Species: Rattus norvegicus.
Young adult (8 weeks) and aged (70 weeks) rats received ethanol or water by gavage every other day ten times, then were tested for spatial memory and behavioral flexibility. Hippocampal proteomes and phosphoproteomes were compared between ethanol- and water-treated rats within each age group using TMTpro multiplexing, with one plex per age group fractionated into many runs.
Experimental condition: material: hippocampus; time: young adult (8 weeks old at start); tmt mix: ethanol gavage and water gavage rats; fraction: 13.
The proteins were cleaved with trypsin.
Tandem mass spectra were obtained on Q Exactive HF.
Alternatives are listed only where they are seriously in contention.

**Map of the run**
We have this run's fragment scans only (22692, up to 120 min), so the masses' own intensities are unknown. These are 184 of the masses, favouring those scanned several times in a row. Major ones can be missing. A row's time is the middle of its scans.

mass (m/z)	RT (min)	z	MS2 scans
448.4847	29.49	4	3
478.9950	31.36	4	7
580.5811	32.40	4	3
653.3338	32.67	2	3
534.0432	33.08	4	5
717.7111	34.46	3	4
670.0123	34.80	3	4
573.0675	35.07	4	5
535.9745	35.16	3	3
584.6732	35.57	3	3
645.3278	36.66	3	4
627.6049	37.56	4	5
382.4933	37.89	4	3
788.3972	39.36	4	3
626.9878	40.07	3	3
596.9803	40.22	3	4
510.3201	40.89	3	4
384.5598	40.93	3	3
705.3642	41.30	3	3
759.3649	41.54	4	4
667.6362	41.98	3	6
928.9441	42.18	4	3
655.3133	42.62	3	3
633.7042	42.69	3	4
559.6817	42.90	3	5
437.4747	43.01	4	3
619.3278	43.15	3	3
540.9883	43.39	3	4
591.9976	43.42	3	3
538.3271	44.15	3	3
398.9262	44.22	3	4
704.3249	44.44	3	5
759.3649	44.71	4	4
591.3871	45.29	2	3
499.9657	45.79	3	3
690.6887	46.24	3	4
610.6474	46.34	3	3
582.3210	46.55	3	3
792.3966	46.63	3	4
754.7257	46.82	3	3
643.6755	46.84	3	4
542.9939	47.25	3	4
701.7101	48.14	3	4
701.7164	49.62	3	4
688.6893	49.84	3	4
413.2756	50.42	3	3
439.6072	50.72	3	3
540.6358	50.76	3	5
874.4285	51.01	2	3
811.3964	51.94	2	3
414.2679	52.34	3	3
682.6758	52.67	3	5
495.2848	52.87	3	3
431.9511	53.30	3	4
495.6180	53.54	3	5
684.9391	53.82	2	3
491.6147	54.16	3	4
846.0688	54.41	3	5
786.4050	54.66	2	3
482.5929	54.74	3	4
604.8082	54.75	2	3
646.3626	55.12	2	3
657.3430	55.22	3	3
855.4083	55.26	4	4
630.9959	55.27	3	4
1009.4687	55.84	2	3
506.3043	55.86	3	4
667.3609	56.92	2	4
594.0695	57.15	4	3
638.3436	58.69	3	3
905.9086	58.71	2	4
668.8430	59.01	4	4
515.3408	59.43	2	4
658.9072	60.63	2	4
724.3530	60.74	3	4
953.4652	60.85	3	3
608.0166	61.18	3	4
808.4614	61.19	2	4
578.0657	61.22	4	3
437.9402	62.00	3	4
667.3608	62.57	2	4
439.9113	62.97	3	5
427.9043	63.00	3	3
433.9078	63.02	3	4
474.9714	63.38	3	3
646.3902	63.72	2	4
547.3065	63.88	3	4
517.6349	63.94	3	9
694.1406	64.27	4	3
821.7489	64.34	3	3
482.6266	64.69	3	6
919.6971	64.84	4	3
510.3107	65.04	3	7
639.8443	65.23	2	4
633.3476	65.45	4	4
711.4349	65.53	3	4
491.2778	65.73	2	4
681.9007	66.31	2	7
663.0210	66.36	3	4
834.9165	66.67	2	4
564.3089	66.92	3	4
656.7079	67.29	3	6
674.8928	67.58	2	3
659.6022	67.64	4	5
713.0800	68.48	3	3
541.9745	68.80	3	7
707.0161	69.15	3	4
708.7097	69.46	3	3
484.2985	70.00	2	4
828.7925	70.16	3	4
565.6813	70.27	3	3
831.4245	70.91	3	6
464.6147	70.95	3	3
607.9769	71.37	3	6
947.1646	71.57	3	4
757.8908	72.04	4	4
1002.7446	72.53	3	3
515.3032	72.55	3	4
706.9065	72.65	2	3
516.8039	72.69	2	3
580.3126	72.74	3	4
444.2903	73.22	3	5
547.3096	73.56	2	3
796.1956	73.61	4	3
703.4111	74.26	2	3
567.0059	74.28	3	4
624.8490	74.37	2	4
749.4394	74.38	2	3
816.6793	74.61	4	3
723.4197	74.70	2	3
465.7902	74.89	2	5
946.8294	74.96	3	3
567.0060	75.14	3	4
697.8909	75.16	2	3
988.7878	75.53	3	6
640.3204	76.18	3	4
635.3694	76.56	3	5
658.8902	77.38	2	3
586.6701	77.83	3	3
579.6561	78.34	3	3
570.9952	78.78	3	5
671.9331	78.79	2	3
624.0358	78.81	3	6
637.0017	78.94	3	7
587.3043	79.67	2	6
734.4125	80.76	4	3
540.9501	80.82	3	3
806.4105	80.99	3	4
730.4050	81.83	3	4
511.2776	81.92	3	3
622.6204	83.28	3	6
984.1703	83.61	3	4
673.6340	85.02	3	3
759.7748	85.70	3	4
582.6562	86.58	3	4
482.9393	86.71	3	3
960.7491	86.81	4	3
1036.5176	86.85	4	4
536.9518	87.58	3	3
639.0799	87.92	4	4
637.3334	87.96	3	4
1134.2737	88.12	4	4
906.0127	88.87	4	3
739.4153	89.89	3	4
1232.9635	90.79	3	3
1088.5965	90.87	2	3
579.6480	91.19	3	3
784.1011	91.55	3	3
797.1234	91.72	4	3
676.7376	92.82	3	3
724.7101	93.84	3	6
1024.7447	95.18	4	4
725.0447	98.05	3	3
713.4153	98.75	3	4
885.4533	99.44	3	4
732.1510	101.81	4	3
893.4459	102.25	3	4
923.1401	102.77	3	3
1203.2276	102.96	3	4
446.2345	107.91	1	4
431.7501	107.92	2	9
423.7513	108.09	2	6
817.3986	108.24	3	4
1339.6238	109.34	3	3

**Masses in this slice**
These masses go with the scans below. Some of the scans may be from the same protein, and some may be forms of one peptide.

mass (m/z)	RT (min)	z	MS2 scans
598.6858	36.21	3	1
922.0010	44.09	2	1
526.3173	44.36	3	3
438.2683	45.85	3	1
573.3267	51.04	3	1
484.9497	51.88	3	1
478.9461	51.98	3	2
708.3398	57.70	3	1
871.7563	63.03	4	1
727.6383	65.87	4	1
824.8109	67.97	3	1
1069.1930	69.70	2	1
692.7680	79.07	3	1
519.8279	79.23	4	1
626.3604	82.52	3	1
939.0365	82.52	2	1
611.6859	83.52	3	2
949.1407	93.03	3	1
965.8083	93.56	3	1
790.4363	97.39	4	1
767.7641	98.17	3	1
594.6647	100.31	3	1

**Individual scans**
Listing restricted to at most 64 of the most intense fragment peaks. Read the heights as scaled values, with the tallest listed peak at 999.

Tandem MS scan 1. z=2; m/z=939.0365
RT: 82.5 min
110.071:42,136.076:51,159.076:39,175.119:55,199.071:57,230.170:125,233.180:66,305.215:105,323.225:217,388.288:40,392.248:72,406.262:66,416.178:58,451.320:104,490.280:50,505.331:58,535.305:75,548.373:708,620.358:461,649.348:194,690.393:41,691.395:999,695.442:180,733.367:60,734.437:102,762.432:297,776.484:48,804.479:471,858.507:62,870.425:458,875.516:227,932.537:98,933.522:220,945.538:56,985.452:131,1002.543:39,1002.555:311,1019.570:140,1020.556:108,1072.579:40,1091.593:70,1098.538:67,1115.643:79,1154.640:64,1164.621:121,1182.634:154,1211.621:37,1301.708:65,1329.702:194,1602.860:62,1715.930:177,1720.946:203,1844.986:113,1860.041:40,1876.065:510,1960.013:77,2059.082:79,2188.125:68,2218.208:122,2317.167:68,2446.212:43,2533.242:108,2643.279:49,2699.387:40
Likeliest peptide: [TMTpro]-TENLLGSYFPK[TMTpro]
Match confidence: 99%
Annotation: 136.076 is immonium Y, 305.215 is intact tag, 406.262 is b1, 451.320 is y1, 535.305 is b2, 548.373 is y2, 649.348 is b3, 695.442 is y3, 734.437 is a4, 762.432 is b4, 858.507 is y4, 875.516 is b5, 932.537 is b6, 945.538 is y5, 1002.543 is b7-NH3, 1002.555 is y6, 1019.570 is b7, 1115.643 is y7, 1154.640 is a8, 1164.621 is b8-H2O, 1182.634 is b8, 1301.708 is a9, 1329.702 is b9

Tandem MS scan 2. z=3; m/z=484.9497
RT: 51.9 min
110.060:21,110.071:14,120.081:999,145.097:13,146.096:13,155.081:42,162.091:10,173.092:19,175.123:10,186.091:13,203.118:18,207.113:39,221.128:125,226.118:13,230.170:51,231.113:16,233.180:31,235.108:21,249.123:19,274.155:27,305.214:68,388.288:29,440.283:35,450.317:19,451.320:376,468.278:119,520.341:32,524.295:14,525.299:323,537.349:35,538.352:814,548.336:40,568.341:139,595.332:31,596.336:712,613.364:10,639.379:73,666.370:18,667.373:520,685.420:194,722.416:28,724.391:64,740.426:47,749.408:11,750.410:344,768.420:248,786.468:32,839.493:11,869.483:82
Likeliest peptide: [TMTpro]-YGAATFSK[TMTpro]
Match confidence: 99%
Annotation: 120.081 is immonium F, 145.097 is internal-AT-CO, 155.081 is internal-AT-H2O, 173.092 is internal-AT, 207.113 is internal-FS-CO, 221.128 is internal-TF-CO, 231.113 is internal-TF-H2O, 235.108 is internal-FS, 249.123 is internal-TF, 305.214 is intact tag, 440.283 is a1, 451.320 is y1, 468.278 is b1, 520.341 is y2-H2O, 525.299 is b2, 538.352 is y2, 568.341 is a3, 596.336 is b3, 639.379 is a4, 667.373 is b4, 685.420 is y3, 740.426 is a5, 750.410 is b5-H2O, 768.420 is b5, 786.468 is y4, 839.493 is y5-H2O

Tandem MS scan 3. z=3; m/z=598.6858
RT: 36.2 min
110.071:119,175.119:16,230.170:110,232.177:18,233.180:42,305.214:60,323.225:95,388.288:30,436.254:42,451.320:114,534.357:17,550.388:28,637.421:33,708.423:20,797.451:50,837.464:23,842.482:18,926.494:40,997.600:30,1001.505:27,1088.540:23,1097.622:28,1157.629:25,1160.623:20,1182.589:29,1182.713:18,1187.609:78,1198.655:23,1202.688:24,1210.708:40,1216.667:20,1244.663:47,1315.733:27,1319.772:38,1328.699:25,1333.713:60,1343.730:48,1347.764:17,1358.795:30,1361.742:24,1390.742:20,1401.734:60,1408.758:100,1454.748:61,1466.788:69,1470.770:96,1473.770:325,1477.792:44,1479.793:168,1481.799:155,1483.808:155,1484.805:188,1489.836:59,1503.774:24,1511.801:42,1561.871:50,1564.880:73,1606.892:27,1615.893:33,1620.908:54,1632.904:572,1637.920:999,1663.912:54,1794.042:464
Likeliest peptide: [TMTpro]-MK[TMTpro]EC[Carbamidomethyl]SVK[TMTpro]
Match confidence: 90%
Annotation: 305.214 is intact tag, 436.254 is b1, 451.320 is y1, 550.388 is y2, 637.421 is y3, 797.451 is y4, 926.494 is y5, 997.600 is b3, 1157.629 is b4, 1216.667 is a5, 1244.663 is b5, 1315.733 is a6, 1343.730 is b6, 1358.795 is y6, 1794.042 is p

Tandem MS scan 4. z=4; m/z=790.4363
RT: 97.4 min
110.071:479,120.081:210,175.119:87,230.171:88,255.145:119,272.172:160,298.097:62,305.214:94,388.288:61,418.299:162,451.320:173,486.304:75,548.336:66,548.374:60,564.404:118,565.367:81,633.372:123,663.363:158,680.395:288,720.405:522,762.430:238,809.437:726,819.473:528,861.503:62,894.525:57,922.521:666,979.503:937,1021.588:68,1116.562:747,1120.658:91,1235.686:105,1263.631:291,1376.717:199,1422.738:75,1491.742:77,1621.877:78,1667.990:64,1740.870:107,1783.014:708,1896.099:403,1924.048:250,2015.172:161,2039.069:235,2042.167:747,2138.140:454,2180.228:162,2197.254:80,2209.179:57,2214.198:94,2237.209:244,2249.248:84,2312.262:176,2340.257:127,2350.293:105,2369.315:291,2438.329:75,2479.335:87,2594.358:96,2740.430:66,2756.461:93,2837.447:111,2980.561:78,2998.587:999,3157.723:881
Likeliest peptide: [TMTpro]-LFDELVVDK[TMTpro]DLFHC[Carbamidomethyl]VSFTIPR
Match confidence: 99%
Annotation: 110.071 is immonium H, 120.081 is immonium F, 175.119 is y1, 255.145 is y2-NH3, 272.172 is y2, 298.097 is internal-HC[Carbamidomethyl], 305.214 is intact tag, 418.299 is b1, 486.304 is y4, 548.336 is internal-DK[TMTpro], 565.367 is b2, 633.372 is y5, 663.363 is internal-DK[TMTpro]D, 680.395 is b3, 720.405 is y6, 762.430 is internal-VDK[TMTpro]D, 809.437 is b4, 819.473 is y7, 894.525 is a5, 922.521 is b5, 979.503 is y8, 1021.588 is b6, 1116.562 is y9, 1120.658 is b7, 1235.686 is b8, 1263.631 is y10, 1376.717 is y11, 1491.742 is y12, 1667.990 is b9, 1783.014 is b10, 1896.099 is b11, 1924.048 is y13, 2039.069 is y14, 2138.140 is y15, 2180.228 is b13, 2237.209 is y16, 2312.262 is a14, 2340.257 is b14, 2350.293 is y17, 2479.335 is y18, 2594.358 is y19, 2756.461 is b18-H2O

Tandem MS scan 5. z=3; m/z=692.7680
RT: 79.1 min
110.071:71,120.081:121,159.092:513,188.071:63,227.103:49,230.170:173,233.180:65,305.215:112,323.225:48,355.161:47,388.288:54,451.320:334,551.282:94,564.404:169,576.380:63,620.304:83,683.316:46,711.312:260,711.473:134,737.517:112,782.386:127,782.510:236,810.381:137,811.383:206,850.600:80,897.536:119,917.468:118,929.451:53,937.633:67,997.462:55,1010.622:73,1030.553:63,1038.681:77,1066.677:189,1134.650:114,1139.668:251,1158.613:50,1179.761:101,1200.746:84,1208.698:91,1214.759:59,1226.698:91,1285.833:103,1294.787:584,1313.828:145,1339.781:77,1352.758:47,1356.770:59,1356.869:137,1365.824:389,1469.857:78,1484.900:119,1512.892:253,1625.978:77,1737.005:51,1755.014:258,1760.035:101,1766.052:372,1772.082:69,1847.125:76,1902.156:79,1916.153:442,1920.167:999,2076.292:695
Likeliest peptide: [TMTpro]-K[TMTpro]ISELDAFLK[TMTpro]
Match confidence: 99%
Annotation: 120.081 is immonium F, 305.215 is intact tag, 451.320 is y1, 564.404 is y2, 711.473 is y3, 737.517 is b1, 782.510 is y4, 850.600 is b2, 897.536 is y5, 937.633 is b3, 1010.622 is y6, 1038.681 is a4, 1066.677 is b4, 1139.668 is y7, 1179.761 is b5, 1226.698 is y8, 1294.787 is b6, 1339.781 is y9, 1365.824 is b7, 1484.900 is a8, 1512.892 is b8, 1625.978 is b9, 2076.292 is p

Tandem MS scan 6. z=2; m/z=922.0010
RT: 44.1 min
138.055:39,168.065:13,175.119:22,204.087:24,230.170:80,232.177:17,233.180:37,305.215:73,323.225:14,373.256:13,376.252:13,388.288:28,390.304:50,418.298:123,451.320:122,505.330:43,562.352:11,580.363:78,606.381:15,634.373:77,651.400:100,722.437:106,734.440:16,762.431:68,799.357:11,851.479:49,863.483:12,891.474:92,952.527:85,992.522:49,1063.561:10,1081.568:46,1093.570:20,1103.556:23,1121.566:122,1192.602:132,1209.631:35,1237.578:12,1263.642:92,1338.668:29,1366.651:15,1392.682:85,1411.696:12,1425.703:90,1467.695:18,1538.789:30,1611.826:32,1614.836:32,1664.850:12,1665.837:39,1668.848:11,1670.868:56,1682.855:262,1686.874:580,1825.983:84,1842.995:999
Likeliest peptide: [TMTpro]-LSEQETEAAEK[TMTpro]
Match confidence: 99%
Annotation: 305.215 is intact tag, 390.304 is a1, 418.298 is b1, 451.320 is y1, 505.330 is b2, 562.352 is y2-H2O, 580.363 is y2, 606.381 is a3, 634.373 is b3, 651.400 is y3, 722.437 is y4, 734.440 is a4, 762.431 is b4, 851.479 is y5, 863.483 is a5, 891.474 is b5, 952.527 is y6, 992.522 is b6, 1063.561 is y7-H2O, 1081.568 is y7, 1093.570 is a7, 1103.556 is b7-H2O, 1121.566 is b7, 1192.602 is b8, 1209.631 is y8, 1263.642 is b9, 1338.668 is y9, 1392.682 is b10, 1425.703 is y10, 1842.995 is p

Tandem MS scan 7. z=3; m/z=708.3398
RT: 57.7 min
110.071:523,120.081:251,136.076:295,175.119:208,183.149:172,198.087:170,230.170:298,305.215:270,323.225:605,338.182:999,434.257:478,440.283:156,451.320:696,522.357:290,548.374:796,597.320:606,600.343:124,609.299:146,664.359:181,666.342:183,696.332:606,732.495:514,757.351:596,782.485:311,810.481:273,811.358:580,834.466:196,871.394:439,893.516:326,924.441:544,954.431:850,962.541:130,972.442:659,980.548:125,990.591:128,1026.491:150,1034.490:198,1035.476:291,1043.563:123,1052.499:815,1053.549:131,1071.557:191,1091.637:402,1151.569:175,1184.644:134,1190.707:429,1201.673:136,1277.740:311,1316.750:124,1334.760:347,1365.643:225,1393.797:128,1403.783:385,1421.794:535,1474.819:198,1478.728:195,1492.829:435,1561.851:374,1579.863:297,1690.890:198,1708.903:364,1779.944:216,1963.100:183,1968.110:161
Likeliest peptide: [TMTpro]-EYC[Carbamidomethyl]NTVQLDSGVDYR
Match confidence: 99%
Annotation: 136.076 is immonium Y, 175.119 is y1, 305.215 is intact tag, 338.182 is y2, 434.257 is b1, 597.320 is b2, 609.299 is y5, 696.332 is y6, 757.351 is b3, 811.358 is y7, 871.394 is b4, 924.441 is y8, 954.431 is b5-H2O, 972.442 is b5, 1034.490 is y9-H2O, 1035.476 is y9-NH3, 1052.499 is y9, 1151.569 is y10
Probably co-isolated: [TMTpro]-HTGPITC[Carbamidomethyl]LQFNPK[TMTpro] [z=3] - 451.320 is y1, 548.374 is y2, 600.343 is b3, 810.481 is b5, 1071.557 is b7, 1184.644 is b8

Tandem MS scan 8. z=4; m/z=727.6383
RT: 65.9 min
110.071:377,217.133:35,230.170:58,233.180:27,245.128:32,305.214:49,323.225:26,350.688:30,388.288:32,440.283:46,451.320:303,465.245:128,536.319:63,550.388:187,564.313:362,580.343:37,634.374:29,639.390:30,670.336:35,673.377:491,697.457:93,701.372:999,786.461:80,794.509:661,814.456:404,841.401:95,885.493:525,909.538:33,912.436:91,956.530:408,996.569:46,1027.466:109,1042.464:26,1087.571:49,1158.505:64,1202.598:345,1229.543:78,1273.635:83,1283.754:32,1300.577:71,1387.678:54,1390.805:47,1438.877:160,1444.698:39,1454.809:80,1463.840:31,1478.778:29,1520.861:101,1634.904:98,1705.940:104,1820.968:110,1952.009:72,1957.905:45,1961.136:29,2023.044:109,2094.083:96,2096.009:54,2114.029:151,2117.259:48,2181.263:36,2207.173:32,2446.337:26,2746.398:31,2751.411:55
Likeliest peptide: unassigned

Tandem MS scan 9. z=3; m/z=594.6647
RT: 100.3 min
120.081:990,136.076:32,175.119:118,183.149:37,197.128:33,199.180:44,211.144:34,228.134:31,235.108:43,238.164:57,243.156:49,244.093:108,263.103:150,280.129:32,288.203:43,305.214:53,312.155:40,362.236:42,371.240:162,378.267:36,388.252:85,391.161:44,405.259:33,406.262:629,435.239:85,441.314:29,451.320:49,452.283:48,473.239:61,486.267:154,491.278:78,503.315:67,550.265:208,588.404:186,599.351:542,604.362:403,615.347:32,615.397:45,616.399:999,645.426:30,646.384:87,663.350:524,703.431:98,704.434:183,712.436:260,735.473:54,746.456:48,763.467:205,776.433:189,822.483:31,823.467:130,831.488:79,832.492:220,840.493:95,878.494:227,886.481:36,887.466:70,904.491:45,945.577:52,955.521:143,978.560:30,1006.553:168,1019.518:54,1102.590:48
Likeliest peptide: [TMTpro]-TPLFDQIIDM[Oxidation]LR
Match confidence: 99%
Annotation: 120.081 is immonium F, 175.119 is y1, 183.149 is internal-PL-CO, 211.144 is internal-PL, 235.108 is internal-FD-CO, 244.093 is internal-DQ, 263.103 is internal-FD, 288.203 is y2, 305.214 is intact tag, 371.240 is y3-CH4SO, 378.267 is a1, 391.161 is internal-FDQ, 406.262 is b1, 435.239 is y3, 473.239 is internal-PLFD, 486.267 is y4-CH4SO, 503.315 is b2, 550.265 is y4, 588.404 is a3, 599.351 is y5-CH4SO, 616.399 is b3, 663.350 is y5, 712.436 is y6-CH4SO, 735.473 is a4, 763.467 is b4, 776.433 is y6, 840.493 is y7-CH4SO, 878.494 is b5, 886.481 is y7-H2O, 887.466 is y7-NH3, 904.491 is y7, 955.521 is y8-CH4SO, 978.560 is a6, 1006.553 is b6, 1019.518 is y8, 1102.590 is y9-CH4SO

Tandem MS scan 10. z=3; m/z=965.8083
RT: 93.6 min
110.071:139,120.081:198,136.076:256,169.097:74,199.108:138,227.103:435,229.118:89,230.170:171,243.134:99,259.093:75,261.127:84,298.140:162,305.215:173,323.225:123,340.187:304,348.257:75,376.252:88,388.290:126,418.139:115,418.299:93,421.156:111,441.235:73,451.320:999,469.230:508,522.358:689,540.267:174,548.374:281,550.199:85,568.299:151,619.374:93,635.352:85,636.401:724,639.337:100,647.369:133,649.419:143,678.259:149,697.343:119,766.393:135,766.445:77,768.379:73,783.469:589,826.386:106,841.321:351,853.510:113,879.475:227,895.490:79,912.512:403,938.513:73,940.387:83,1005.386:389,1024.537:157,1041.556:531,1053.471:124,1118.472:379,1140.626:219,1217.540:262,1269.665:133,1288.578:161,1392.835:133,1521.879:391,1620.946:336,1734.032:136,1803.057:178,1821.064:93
Likeliest peptide: M[Oxidation]LC[Carbamidomethyl]EQYYLVAPELEVEEFNAK[TMTpro]
Match confidence: 99%
Annotation: 120.081 is immonium F, 136.076 is immonium Y, 169.097 is internal-AP, 199.108 is internal-PE-CO, 227.103 is internal-PE, 229.118 is internal-EV, 243.134 is internal-EL, 259.093 is internal-EE, 261.127 is b2, 298.140 is internal-APE, 305.215 is intact tag, 340.187 is internal-PEL, 418.139 is internal-C[Carbamidomethyl]EQ, 421.156 is b3, 451.320 is y1, 469.230 is internal-PELE, 522.358 is y2, 550.199 is b4, 568.299 is internal-PELEV, 619.374 is y3-NH3, 636.401 is y3, 678.259 is b5, 697.343 is internal-PELEVE, 766.445 is y4-NH3, 783.469 is y4, 841.321 is b6, 895.490 is y5-NH3, 912.512 is y5, 940.387 is b7-CH4SO, 1024.537 is y6-NH3, 1041.556 is y6, 1053.471 is b8-CH4SO, 1140.626 is y7, 1269.665 is y8

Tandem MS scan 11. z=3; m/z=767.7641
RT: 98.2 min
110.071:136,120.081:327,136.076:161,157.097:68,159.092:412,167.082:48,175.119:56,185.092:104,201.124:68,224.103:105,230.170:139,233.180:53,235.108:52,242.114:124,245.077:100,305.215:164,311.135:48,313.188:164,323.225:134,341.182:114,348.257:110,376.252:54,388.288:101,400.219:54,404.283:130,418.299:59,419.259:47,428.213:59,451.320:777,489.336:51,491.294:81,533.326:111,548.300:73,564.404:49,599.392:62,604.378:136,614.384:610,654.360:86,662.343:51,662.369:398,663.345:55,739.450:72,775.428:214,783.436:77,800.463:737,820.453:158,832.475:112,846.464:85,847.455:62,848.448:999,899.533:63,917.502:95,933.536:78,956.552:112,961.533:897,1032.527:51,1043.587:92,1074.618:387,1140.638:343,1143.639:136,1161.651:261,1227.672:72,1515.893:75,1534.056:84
Likeliest peptide: [TMTpro]-VEEWLLSPSGVWYK[TMTpro]
Match confidence: 99%
Annotation: 136.076 is immonium Y, 157.097 is internal-GV, 159.092 is immonium W, 167.082 is internal-SP-H2O, 185.092 is internal-SP, 201.124 is internal-LS, 224.103 is internal-PSG-H2O, 242.114 is internal-PSG, 305.215 is intact tag, 341.182 is internal-PSGV, 404.283 is b1, 451.320 is y1, 533.326 is b2, 614.384 is y2, 662.369 is b3, 783.436 is y3-NH3, 800.463 is y3, 820.453 is a4, 848.448 is b4, 899.533 is y4, 933.536 is a5, 956.552 is y5, 961.533 is b5, 1043.587 is y6, 1074.618 is b6, 1140.638 is y7, 1143.639 is b7-H2O, 1161.651 is b7, 1227.672 is y8

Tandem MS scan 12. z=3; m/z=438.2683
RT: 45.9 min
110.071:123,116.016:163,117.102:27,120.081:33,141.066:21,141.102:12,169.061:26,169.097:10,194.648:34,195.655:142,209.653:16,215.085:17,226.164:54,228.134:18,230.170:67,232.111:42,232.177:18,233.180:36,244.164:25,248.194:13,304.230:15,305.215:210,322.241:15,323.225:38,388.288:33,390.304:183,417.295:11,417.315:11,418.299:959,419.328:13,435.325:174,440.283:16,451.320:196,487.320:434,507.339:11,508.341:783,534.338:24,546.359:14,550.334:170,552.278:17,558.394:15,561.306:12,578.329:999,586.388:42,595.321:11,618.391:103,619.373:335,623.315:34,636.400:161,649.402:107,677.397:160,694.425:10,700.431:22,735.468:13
Likeliest peptide: [TMTpro]-LGMAGQK[TMTpro]
Match confidence: 45%
Alternatives: [TMTpro]-LGMAQGK[TMTpro] 10%; something unlisted 45%
The order of two neighbouring residues is in doubt.
Annotation, taking the likeliest candidate: 226.164 is y1²⁺, 305.215 is intact tag, 390.304 is a1, 418.299 is b1, 451.320 is y1, 618.391 is y3-H2O, 619.373 is y3-NH3, 636.400 is y3, 649.402 is a4, 677.397 is b4

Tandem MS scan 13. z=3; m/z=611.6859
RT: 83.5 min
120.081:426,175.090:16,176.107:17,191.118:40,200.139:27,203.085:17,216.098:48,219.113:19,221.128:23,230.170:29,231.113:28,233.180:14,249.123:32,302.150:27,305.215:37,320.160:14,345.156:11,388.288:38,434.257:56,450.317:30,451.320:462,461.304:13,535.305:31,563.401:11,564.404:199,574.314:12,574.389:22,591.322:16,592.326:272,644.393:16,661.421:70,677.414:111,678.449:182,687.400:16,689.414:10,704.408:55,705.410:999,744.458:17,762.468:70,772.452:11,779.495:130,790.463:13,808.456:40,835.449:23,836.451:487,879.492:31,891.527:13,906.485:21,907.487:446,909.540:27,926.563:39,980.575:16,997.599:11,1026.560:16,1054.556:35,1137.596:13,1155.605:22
Likeliest peptide: [TMTpro]-ETGLMAFTNLK[TMTpro]
Match confidence: 99%
Annotation: 120.081 is immonium F, 175.090 is internal-MA-CO, 191.118 is internal-AF-CO, 203.085 is internal-MA, 216.098 is internal-TN, 219.113 is internal-AF, 221.128 is internal-FT-CO, 231.113 is internal-FT-H2O, 249.123 is internal-FT, 302.150 is internal-AFT-H2O, 305.215 is intact tag, 320.160 is internal-AFT, 434.257 is b1, 451.320 is y1, 535.305 is b2, 564.404 is y2, 574.314 is b3-H2O, 592.326 is b3, 661.421 is y3-NH3, 677.414 is a4, 678.449 is y3, 687.400 is b4-H2O, 705.410 is b4, 762.468 is y4-NH3, 779.495 is y4, 808.456 is a5, 836.451 is b5, 879.492 is a6, 907.487 is b6, 909.540 is y5-NH3, 926.563 is y5, 980.575 is y6-NH3, 997.599 is y6, 1026.560 is a7, 1054.556 is b7, 1137.596 is b8-H2O, 1155.605 is b8

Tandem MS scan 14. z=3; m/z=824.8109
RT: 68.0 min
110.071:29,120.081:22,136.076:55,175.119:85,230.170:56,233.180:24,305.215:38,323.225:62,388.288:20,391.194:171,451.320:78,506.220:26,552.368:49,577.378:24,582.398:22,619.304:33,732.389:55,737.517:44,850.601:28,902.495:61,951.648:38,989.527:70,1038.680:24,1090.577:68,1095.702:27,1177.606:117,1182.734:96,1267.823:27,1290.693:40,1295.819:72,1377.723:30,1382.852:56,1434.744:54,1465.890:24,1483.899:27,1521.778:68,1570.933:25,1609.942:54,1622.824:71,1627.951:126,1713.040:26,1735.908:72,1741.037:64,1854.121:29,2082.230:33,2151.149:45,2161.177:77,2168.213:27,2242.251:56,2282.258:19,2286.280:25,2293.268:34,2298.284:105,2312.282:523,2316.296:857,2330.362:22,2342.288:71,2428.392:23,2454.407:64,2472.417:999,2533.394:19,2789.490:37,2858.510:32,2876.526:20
Likeliest peptide: [TMTpro]-K[TMTpro]LTSGSLSTSGILLDSER
Match confidence: 99%
Annotation: 175.119 is y1, 305.215 is intact tag, 391.194 is y3, 506.220 is y4, 619.304 is y5, 732.389 is y6, 737.517 is b1, 850.601 is b2, 902.495 is y8, 951.648 is b3, 989.527 is y9, 1038.680 is b4, 1090.577 is y10, 1095.702 is b5, 1177.606 is y11, 1182.734 is b6, 1267.823 is a7, 1290.693 is y12, 1295.819 is b7, 1377.723 is y13, 1382.852 is b8, 1434.744 is y14, 1465.890 is b9-H2O, 1483.899 is b9, 1521.778 is y15, 1570.933 is b10, 1609.942 is b11-H2O, 1622.824 is y16, 1627.951 is b11, 1713.040 is a12, 1735.908 is y17, 1741.037 is b12, 1854.121 is b13, 2082.230 is b15, 2472.417 is p

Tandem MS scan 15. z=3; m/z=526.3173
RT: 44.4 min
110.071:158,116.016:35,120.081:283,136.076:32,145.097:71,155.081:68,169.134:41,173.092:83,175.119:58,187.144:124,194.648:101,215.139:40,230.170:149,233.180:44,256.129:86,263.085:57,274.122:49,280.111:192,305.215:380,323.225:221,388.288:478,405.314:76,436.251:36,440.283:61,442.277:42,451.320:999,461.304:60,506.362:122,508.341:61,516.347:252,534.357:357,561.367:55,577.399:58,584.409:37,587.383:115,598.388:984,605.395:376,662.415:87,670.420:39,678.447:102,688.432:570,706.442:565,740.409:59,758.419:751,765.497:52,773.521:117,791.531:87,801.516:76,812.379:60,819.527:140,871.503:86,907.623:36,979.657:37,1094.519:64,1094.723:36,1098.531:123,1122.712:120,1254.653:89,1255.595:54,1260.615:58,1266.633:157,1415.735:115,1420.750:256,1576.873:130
Likeliest peptide: K[TMTpro]TATLC[Carbamidomethyl]FK[TMTpro]
Match confidence: 95%
Annotation: 120.081 is immonium F, 145.097 is internal-TA-CO, 155.081 is internal-TA-H2O, 173.092 is internal-TA, 187.144 is internal-TL-CO, 215.139 is internal-TL, 274.122 is internal-LC[Carbamidomethyl], 305.215 is intact tag, 405.314 is a1, 436.251 is y4²⁺, 451.320 is y1, 506.362 is a2, 516.347 is b2-H2O, 534.357 is b2, 577.399 is a3, 587.383 is b3-H2O, 598.388 is y2, 605.395 is b3, 678.447 is a4, 688.432 is b4-H2O, 706.442 is b4, 740.409 is y3-H2O, 758.419 is y3, 791.531 is a5, 801.516 is b5-H2O, 819.527 is b5, 871.503 is y4

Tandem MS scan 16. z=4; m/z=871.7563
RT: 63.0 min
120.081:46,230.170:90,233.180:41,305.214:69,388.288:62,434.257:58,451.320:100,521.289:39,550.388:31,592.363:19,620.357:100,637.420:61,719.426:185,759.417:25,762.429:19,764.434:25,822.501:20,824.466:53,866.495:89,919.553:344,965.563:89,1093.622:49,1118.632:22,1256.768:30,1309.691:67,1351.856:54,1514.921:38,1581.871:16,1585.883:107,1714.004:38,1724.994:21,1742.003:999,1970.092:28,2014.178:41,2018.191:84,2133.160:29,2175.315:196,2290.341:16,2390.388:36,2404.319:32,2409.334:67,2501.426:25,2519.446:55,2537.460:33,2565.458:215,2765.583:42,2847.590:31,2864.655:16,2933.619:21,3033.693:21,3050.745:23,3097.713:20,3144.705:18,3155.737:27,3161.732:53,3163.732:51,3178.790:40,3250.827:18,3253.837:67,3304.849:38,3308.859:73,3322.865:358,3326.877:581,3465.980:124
Likeliest peptide: [TMTpro]-ESVVFVQTDK[TMTpro]PMYK[TMTpro]PGQSVK[TMTpro]
Match confidence: 99%
Annotation: 120.081 is immonium F, 305.214 is intact tag, 434.257 is b1, 451.320 is y1, 521.289 is b2, 550.388 is y2, 592.363 is a3, 620.357 is b3, 637.420 is y3, 719.426 is b4, 822.501 is y5, 824.466 is internal-K[TMTpro]PMY, 866.495 is b5, 919.553 is y6, 965.563 is b6, 1093.622 is b7, 1309.691 is b9, 1351.856 is y7, 1514.921 is y8, 1714.004 is a10, 1742.003 is b10, 1970.092 is b12, 2133.160 is b13, 2175.315 is y11, 2290.341 is y12, 2501.426 is y14-H2O, 2519.446 is y14, 2537.460 is a14, 2565.458 is b14, 2765.583 is y16, 2847.590 is b17, 2864.655 is y17, 3033.693 is b19, 3050.745 is y19

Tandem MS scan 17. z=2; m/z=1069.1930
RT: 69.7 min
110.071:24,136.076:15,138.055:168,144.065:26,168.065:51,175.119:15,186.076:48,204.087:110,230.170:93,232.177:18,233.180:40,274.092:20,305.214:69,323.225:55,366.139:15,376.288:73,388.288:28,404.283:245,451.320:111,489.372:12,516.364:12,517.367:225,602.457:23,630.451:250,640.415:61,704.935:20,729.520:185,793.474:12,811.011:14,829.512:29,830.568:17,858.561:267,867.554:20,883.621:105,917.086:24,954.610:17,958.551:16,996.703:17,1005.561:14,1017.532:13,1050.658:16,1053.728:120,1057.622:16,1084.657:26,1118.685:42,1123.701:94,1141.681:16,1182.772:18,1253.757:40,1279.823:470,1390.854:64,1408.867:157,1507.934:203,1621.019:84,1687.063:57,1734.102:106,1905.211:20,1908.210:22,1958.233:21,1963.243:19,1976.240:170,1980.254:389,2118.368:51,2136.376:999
Likeliest peptide: [TMTpro]-VLIVEPEGIK[TMTpro]K[TMTpro]
Match confidence: 99%
Annotation: 305.214 is intact tag, 376.288 is a1, 404.283 is b1, 451.320 is y1, 489.372 is a2, 517.367 is b2, 602.457 is a3, 630.451 is b3, 640.415 is y6²⁺, 704.935 is y7²⁺, 729.520 is b4, 811.011 is y9²⁺, 829.512 is internal-PEGIK[TMTpro], 830.568 is a5, 858.561 is b5, 867.554 is y10²⁺, 883.621 is y2, 996.703 is y3, 1053.728 is y4, 1084.657 is b7, 1141.681 is b8, 1182.772 is y5, 1279.823 is y6, 1390.854 is y7-H2O, 1408.867 is y7, 1507.934 is y8, 1621.019 is y9, 1687.063 is b10, 1734.102 is y10

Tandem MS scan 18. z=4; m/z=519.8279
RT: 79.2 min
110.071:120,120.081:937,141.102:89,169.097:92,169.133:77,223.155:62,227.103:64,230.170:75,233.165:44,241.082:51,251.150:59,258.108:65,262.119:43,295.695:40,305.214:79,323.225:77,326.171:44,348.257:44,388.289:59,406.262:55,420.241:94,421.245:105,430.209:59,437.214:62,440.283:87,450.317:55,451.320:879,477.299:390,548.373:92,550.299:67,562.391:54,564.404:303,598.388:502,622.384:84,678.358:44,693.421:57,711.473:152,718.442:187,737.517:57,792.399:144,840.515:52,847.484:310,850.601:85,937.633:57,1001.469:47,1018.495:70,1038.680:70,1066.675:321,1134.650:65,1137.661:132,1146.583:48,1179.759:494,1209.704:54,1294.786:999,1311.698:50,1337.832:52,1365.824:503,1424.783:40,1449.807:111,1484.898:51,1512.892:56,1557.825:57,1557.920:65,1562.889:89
Same neutral mass as scan 5, in a different charge state and at about the same time. The peaks in common include that scan's b4, b5, b6, b7, b8, y1, y2 and y3.
Likeliest peptide: [TMTpro]-K[TMTpro]ISELDAFLK[TMTpro]
Match confidence: 99%
Annotation: 120.081 is immonium F, 305.214 is intact tag, 451.320 is y1, 564.404 is y2, 711.473 is y3, 737.517 is b1, 850.601 is b2, 937.633 is b3, 1038.680 is a4, 1066.675 is b4, 1179.759 is b5, 1294.786 is b6, 1337.832 is a7, 1365.824 is b7, 1484.898 is a8, 1512.892 is b8

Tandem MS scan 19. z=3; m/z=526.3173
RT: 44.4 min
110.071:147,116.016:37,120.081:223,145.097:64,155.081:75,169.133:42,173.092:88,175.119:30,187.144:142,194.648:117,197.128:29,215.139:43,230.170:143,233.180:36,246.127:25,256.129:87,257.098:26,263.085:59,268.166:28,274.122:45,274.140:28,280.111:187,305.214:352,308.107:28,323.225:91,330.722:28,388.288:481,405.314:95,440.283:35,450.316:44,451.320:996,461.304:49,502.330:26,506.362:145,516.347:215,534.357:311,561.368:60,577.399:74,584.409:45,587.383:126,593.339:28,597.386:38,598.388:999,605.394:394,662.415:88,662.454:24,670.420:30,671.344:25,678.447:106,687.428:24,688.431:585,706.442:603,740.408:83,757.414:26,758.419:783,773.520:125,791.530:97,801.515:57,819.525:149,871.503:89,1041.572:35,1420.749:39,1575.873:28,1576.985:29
The same precursor as scan 15 and at about the same time. Recurring here: scan 15's b2, b3, b4, b5, y1, y2, y3 and y4.
Likeliest peptide: K[TMTpro]TATLC[Carbamidomethyl]FK[TMTpro]
Match confidence: 95%
Annotation: 120.081 is immonium F, 145.097 is internal-TA-CO, 155.081 is internal-TA-H2O, 173.092 is internal-TA, 187.144 is internal-TL-CO, 197.128 is internal-TL-H2O, 215.139 is internal-TL, 246.127 is internal-LC[Carbamidomethyl]-CO, 256.129 is internal-TAT-H2O, 274.122 is internal-LC[Carbamidomethyl], 274.140 is internal-TAT, 280.111 is internal-C[Carbamidomethyl]F-CO, 305.214 is intact tag, 308.107 is internal-C[Carbamidomethyl]F, 405.314 is a1, 451.320 is y1, 506.362 is a2, 516.347 is b2-H2O, 534.357 is b2, 577.399 is a3, 587.383 is b3-H2O, 598.388 is y2, 605.394 is b3, 678.447 is a4, 688.431 is b4-H2O, 706.442 is b4, 740.408 is y3-H2O, 758.419 is y3, 791.530 is a5, 801.515 is b5-H2O, 819.525 is b5, 871.503 is y4

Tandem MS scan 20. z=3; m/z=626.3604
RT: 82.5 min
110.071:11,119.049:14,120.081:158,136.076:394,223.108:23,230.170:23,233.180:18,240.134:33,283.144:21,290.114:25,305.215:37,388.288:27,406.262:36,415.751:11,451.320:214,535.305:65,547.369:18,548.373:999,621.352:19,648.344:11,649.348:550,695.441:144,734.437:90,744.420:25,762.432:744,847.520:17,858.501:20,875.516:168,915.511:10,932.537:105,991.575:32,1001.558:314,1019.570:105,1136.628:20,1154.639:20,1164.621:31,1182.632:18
Same neutral mass as scan 1, at another charge and at about the same time. Shared peaks include that scan's b5, b6, b7, b8, y1, y2, y3 and y4.
Likeliest peptide: [TMTpro]-TENLLGSYFPK[TMTpro]
Match confidence: 99%
Annotation: 120.081 is immonium F, 136.076 is immonium Y, 305.215 is intact tag, 406.262 is b1, 451.320 is y1, 535.305 is b2, 548.373 is y2, 621.352 is a3, 649.348 is b3, 695.441 is y3, 734.437 is a4, 744.420 is b4-H2O, 762.432 is b4, 847.520 is a5, 858.501 is y4, 875.516 is b5, 915.511 is b6-NH3, 932.537 is b6, 991.575 is a7, 1001.558 is b7-H2O, 1019.570 is b7, 1154.639 is a8, 1164.621 is b8-H2O, 1182.632 is b8

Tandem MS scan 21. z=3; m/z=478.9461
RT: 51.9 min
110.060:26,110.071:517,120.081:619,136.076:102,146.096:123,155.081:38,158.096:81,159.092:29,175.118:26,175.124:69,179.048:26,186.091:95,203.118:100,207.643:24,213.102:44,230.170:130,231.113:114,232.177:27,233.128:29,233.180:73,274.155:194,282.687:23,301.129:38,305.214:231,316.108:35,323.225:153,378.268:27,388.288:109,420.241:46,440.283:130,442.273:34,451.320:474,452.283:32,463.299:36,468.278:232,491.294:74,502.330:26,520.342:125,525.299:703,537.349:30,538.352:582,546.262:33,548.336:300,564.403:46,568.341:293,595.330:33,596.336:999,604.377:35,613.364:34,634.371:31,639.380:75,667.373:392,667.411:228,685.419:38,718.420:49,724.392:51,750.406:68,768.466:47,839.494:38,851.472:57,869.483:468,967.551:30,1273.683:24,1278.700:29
Against scan 2, this peptide measures about 18.01 Da lighter. Recurring here: scan 2's b1, b2, b3, b4, y1, y2 and y3. Shifted by that mass: scan 2's b5 to 750.406.
Likeliest peptide: [TMTpro]-YGAAT[Dehydrated]FSK[TMTpro]
Match confidence: 70%
Alternatives: [TMTpro]-YGAATFS[Dehydrated]K[TMTpro] 20%
The site of the modification is ambiguous.
Annotation, taking the likeliest candidate: 120.081 is immonium F, 136.076 is immonium Y, 155.081 is internal-AT[Dehydrated], 203.118 is internal-T[Dehydrated]F-CO, 213.102 is internal-T[Dehydrated]F-H2O, 231.113 is internal-T[Dehydrated]F, 305.214 is intact tag, 440.283 is a1, 451.320 is y1, 468.278 is b1, 520.342 is y2-H2O, 525.299 is b2, 538.352 is y2, 568.341 is a3, 596.336 is b3, 639.380 is a4, 667.373 is b4, 667.411 is y3-H2O, 685.419 is y3, 750.406 is b5, 839.494 is y5, 967.551 is y7

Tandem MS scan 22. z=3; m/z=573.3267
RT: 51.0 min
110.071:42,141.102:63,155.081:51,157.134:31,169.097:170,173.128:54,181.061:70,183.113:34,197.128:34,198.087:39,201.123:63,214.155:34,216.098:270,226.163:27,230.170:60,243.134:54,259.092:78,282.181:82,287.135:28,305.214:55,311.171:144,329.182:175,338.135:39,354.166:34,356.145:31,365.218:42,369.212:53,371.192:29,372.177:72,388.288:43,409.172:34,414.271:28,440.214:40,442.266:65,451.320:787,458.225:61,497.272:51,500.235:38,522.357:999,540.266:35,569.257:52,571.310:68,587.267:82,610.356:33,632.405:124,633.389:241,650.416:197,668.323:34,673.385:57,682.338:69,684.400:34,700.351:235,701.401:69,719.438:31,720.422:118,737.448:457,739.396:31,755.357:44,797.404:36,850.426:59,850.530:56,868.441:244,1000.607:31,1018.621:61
Likeliest peptide: LSQIEEPAISQAK[TMTpro]
Match confidence: 99%
Annotation: 141.102 is internal-PA-CO, 169.097 is internal-PA, 173.128 is a2, 183.113 is b2-H2O, 198.087 is internal-SQ-H2O, 201.123 is b2, 216.098 is internal-SQ, 226.163 is y1²⁺, 243.134 is internal-IE, 259.092 is internal-EE, 282.181 is internal-PAI, 287.135 is internal-SQA, 305.214 is intact tag, 311.171 is b3-H2O, 329.182 is b3, 338.135 is internal-EEP-H2O, 354.166 is internal-IEE-H2O, 356.145 is internal-EEP, 369.212 is internal-PAIS, 371.192 is internal-QIE, 372.177 is internal-IEE, 414.271 is a4, 442.266 is b4, 451.320 is y1, 458.225 is internal-SQIE, 497.272 is internal-PAISQ, 500.235 is internal-QIEE, 522.357 is y2, 571.310 is b5, 632.405 is y3-H2O, 633.389 is y3-NH3, 650.416 is y3, 682.338 is b6-H2O, 700.351 is b6, 719.438 is y4-H2O, 720.422 is y4-NH3, 737.448 is y4, 797.404 is b7, 850.426 is b8-H2O, 850.530 is y5, 868.441 is b8, 1000.607 is y7-H2O, 1018.621 is y7

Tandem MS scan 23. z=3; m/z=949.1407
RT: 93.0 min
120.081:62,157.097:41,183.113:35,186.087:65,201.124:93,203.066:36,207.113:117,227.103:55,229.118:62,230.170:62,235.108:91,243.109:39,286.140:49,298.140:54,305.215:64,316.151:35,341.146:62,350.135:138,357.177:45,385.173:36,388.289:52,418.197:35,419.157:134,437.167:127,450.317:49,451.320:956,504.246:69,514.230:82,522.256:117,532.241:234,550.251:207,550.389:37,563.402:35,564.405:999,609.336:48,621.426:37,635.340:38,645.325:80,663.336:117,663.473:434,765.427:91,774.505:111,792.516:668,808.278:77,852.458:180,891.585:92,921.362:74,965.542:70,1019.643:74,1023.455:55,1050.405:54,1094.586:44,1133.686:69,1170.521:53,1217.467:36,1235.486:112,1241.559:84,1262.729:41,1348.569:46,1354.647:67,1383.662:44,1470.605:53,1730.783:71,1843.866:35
Likeliest peptide: SFDSLISSNC[Carbamidomethyl]TEELENAGVEVLK[TMTpro]
Match confidence: 99%
Annotation: 120.081 is immonium F, 157.097 is internal-GV, 183.113 is internal-SL-H2O, 186.087 is internal-NA, 201.124 is internal-SL, 203.066 is internal-DS, 207.113 is a2, 229.118 is internal-VE, 235.108 is b2, 243.109 is internal-NAG, 286.140 is internal-GVE, 298.140 is internal-DSL-H2O, 305.215 is intact tag, 316.151 is internal-DSL, 350.135 is b3, 357.177 is internal-LEN, 419.157 is b4-H2O, 437.167 is b4, 451.320 is y1, 522.256 is a5, 532.241 is b5-H2O, 550.251 is b5, 564.405 is y2, 635.340 is a6, 645.325 is b6-H2O, 663.336 is b6, 663.473 is y3, 774.505 is y4-H2O, 792.516 is y4, 891.585 is y5, 1019.643 is y7, 1133.686 is y8, 1262.729 is y9, 1470.605 is b13

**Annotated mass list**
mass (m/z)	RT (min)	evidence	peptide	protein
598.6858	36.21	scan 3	[TMTpro]-MK[TMTpro]EC[Carbamidomethyl]SVK[TMTpro]	Akap5
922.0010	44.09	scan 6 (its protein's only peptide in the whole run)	[TMTpro]-LSEQETEAAEK[TMTpro]	Nsg1 (rests on one peptide)
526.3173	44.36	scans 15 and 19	K[TMTpro]TATLC[Carbamidomethyl]FK[TMTpro]	Akap5
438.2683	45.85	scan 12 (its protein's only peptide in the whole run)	[TMTpro]-LGMAGQK[TMTpro] (only a guess)	Phlpp2, if the peptide is right (rests on one peptide)
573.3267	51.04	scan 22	LSQIEEPAISQAK[TMTpro]	Akap5
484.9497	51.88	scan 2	[TMTpro]-YGAATFSK[TMTpro]	A1i3 (or a close relative)
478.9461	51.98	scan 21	[TMTpro]-YGAAT[Dehydrated]FSK[TMTpro] (site uncertain)	A1i3 (or a close relative)
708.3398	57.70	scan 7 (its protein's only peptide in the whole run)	[TMTpro]-EYC[Carbamidomethyl]NTVQLDSGVDYR	Afg1l (rests on one peptide)
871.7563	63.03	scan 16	[TMTpro]-ESVVFVQTDK[TMTpro]PMYK[TMTpro]PGQSVK[TMTpro]	A1i3 (or a close relative)
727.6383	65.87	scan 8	unlabelled	-
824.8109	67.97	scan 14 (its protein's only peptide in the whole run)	[TMTpro]-K[TMTpro]LTSGSLSTSGILLDSER	Dennd5a (rests on one peptide)
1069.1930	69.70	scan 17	[TMTpro]-VLIVEPEGIK[TMTpro]K[TMTpro]	A1i3 (or a close relative)
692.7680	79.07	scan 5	[TMTpro]-K[TMTpro]ISELDAFLK[TMTpro]	Psme1
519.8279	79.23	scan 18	[TMTpro]-K[TMTpro]ISELDAFLK[TMTpro]	Psme1
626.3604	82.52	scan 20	[TMTpro]-TENLLGSYFPK[TMTpro]	Psme1
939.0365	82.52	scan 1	[TMTpro]-TENLLGSYFPK[TMTpro]	Psme1
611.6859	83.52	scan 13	[TMTpro]-ETGLMAFTNLK[TMTpro]	A1i3
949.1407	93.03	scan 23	SFDSLISSNC[Carbamidomethyl]TEELENAGVEVLK[TMTpro]	Gsr
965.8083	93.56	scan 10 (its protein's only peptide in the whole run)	M[Oxidation]LC[Carbamidomethyl]EQYYLVAPELEVEEFNAK[TMTpro]	Pdk3 (rests on one peptide)
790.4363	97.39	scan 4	[TMTpro]-LFDELVVDK[TMTpro]DLFHC[Carbamidomethyl]VSFTIPR	A1i3
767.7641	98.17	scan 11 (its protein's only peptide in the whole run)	[TMTpro]-VEEWLLSPSGVWYK[TMTpro]	Igsf3 (rests on one peptide)
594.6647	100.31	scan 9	[TMTpro]-TPLFDQIIDM[Oxidation]LR	Aldh18a1

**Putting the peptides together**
- Scans 1, 5, 18 and 20: 2 peptides of Proteasome activator complex subunit 1 (Psme1, Q63797). These scans cover residues 25-45 of its 249 residues.
- Scans 2, 4, 13, 16, 17 and 21: 5 peptides of Alpha-1-inhibitor 3 (A1i3, P14046). These scans cover residues 73-93, 126-145, 661-671, 905-915 and 1267-1274 of its 1477 residues. 3 of the peptides could also come from a close relative.
- Scans 3, 15, 19 and 22: 3 peptides of A-kinase anchoring protein 5 (Akap5, A0ABK0M644). These scans cover residues 1-7, 38-45 and 381-393 of its 721 residues.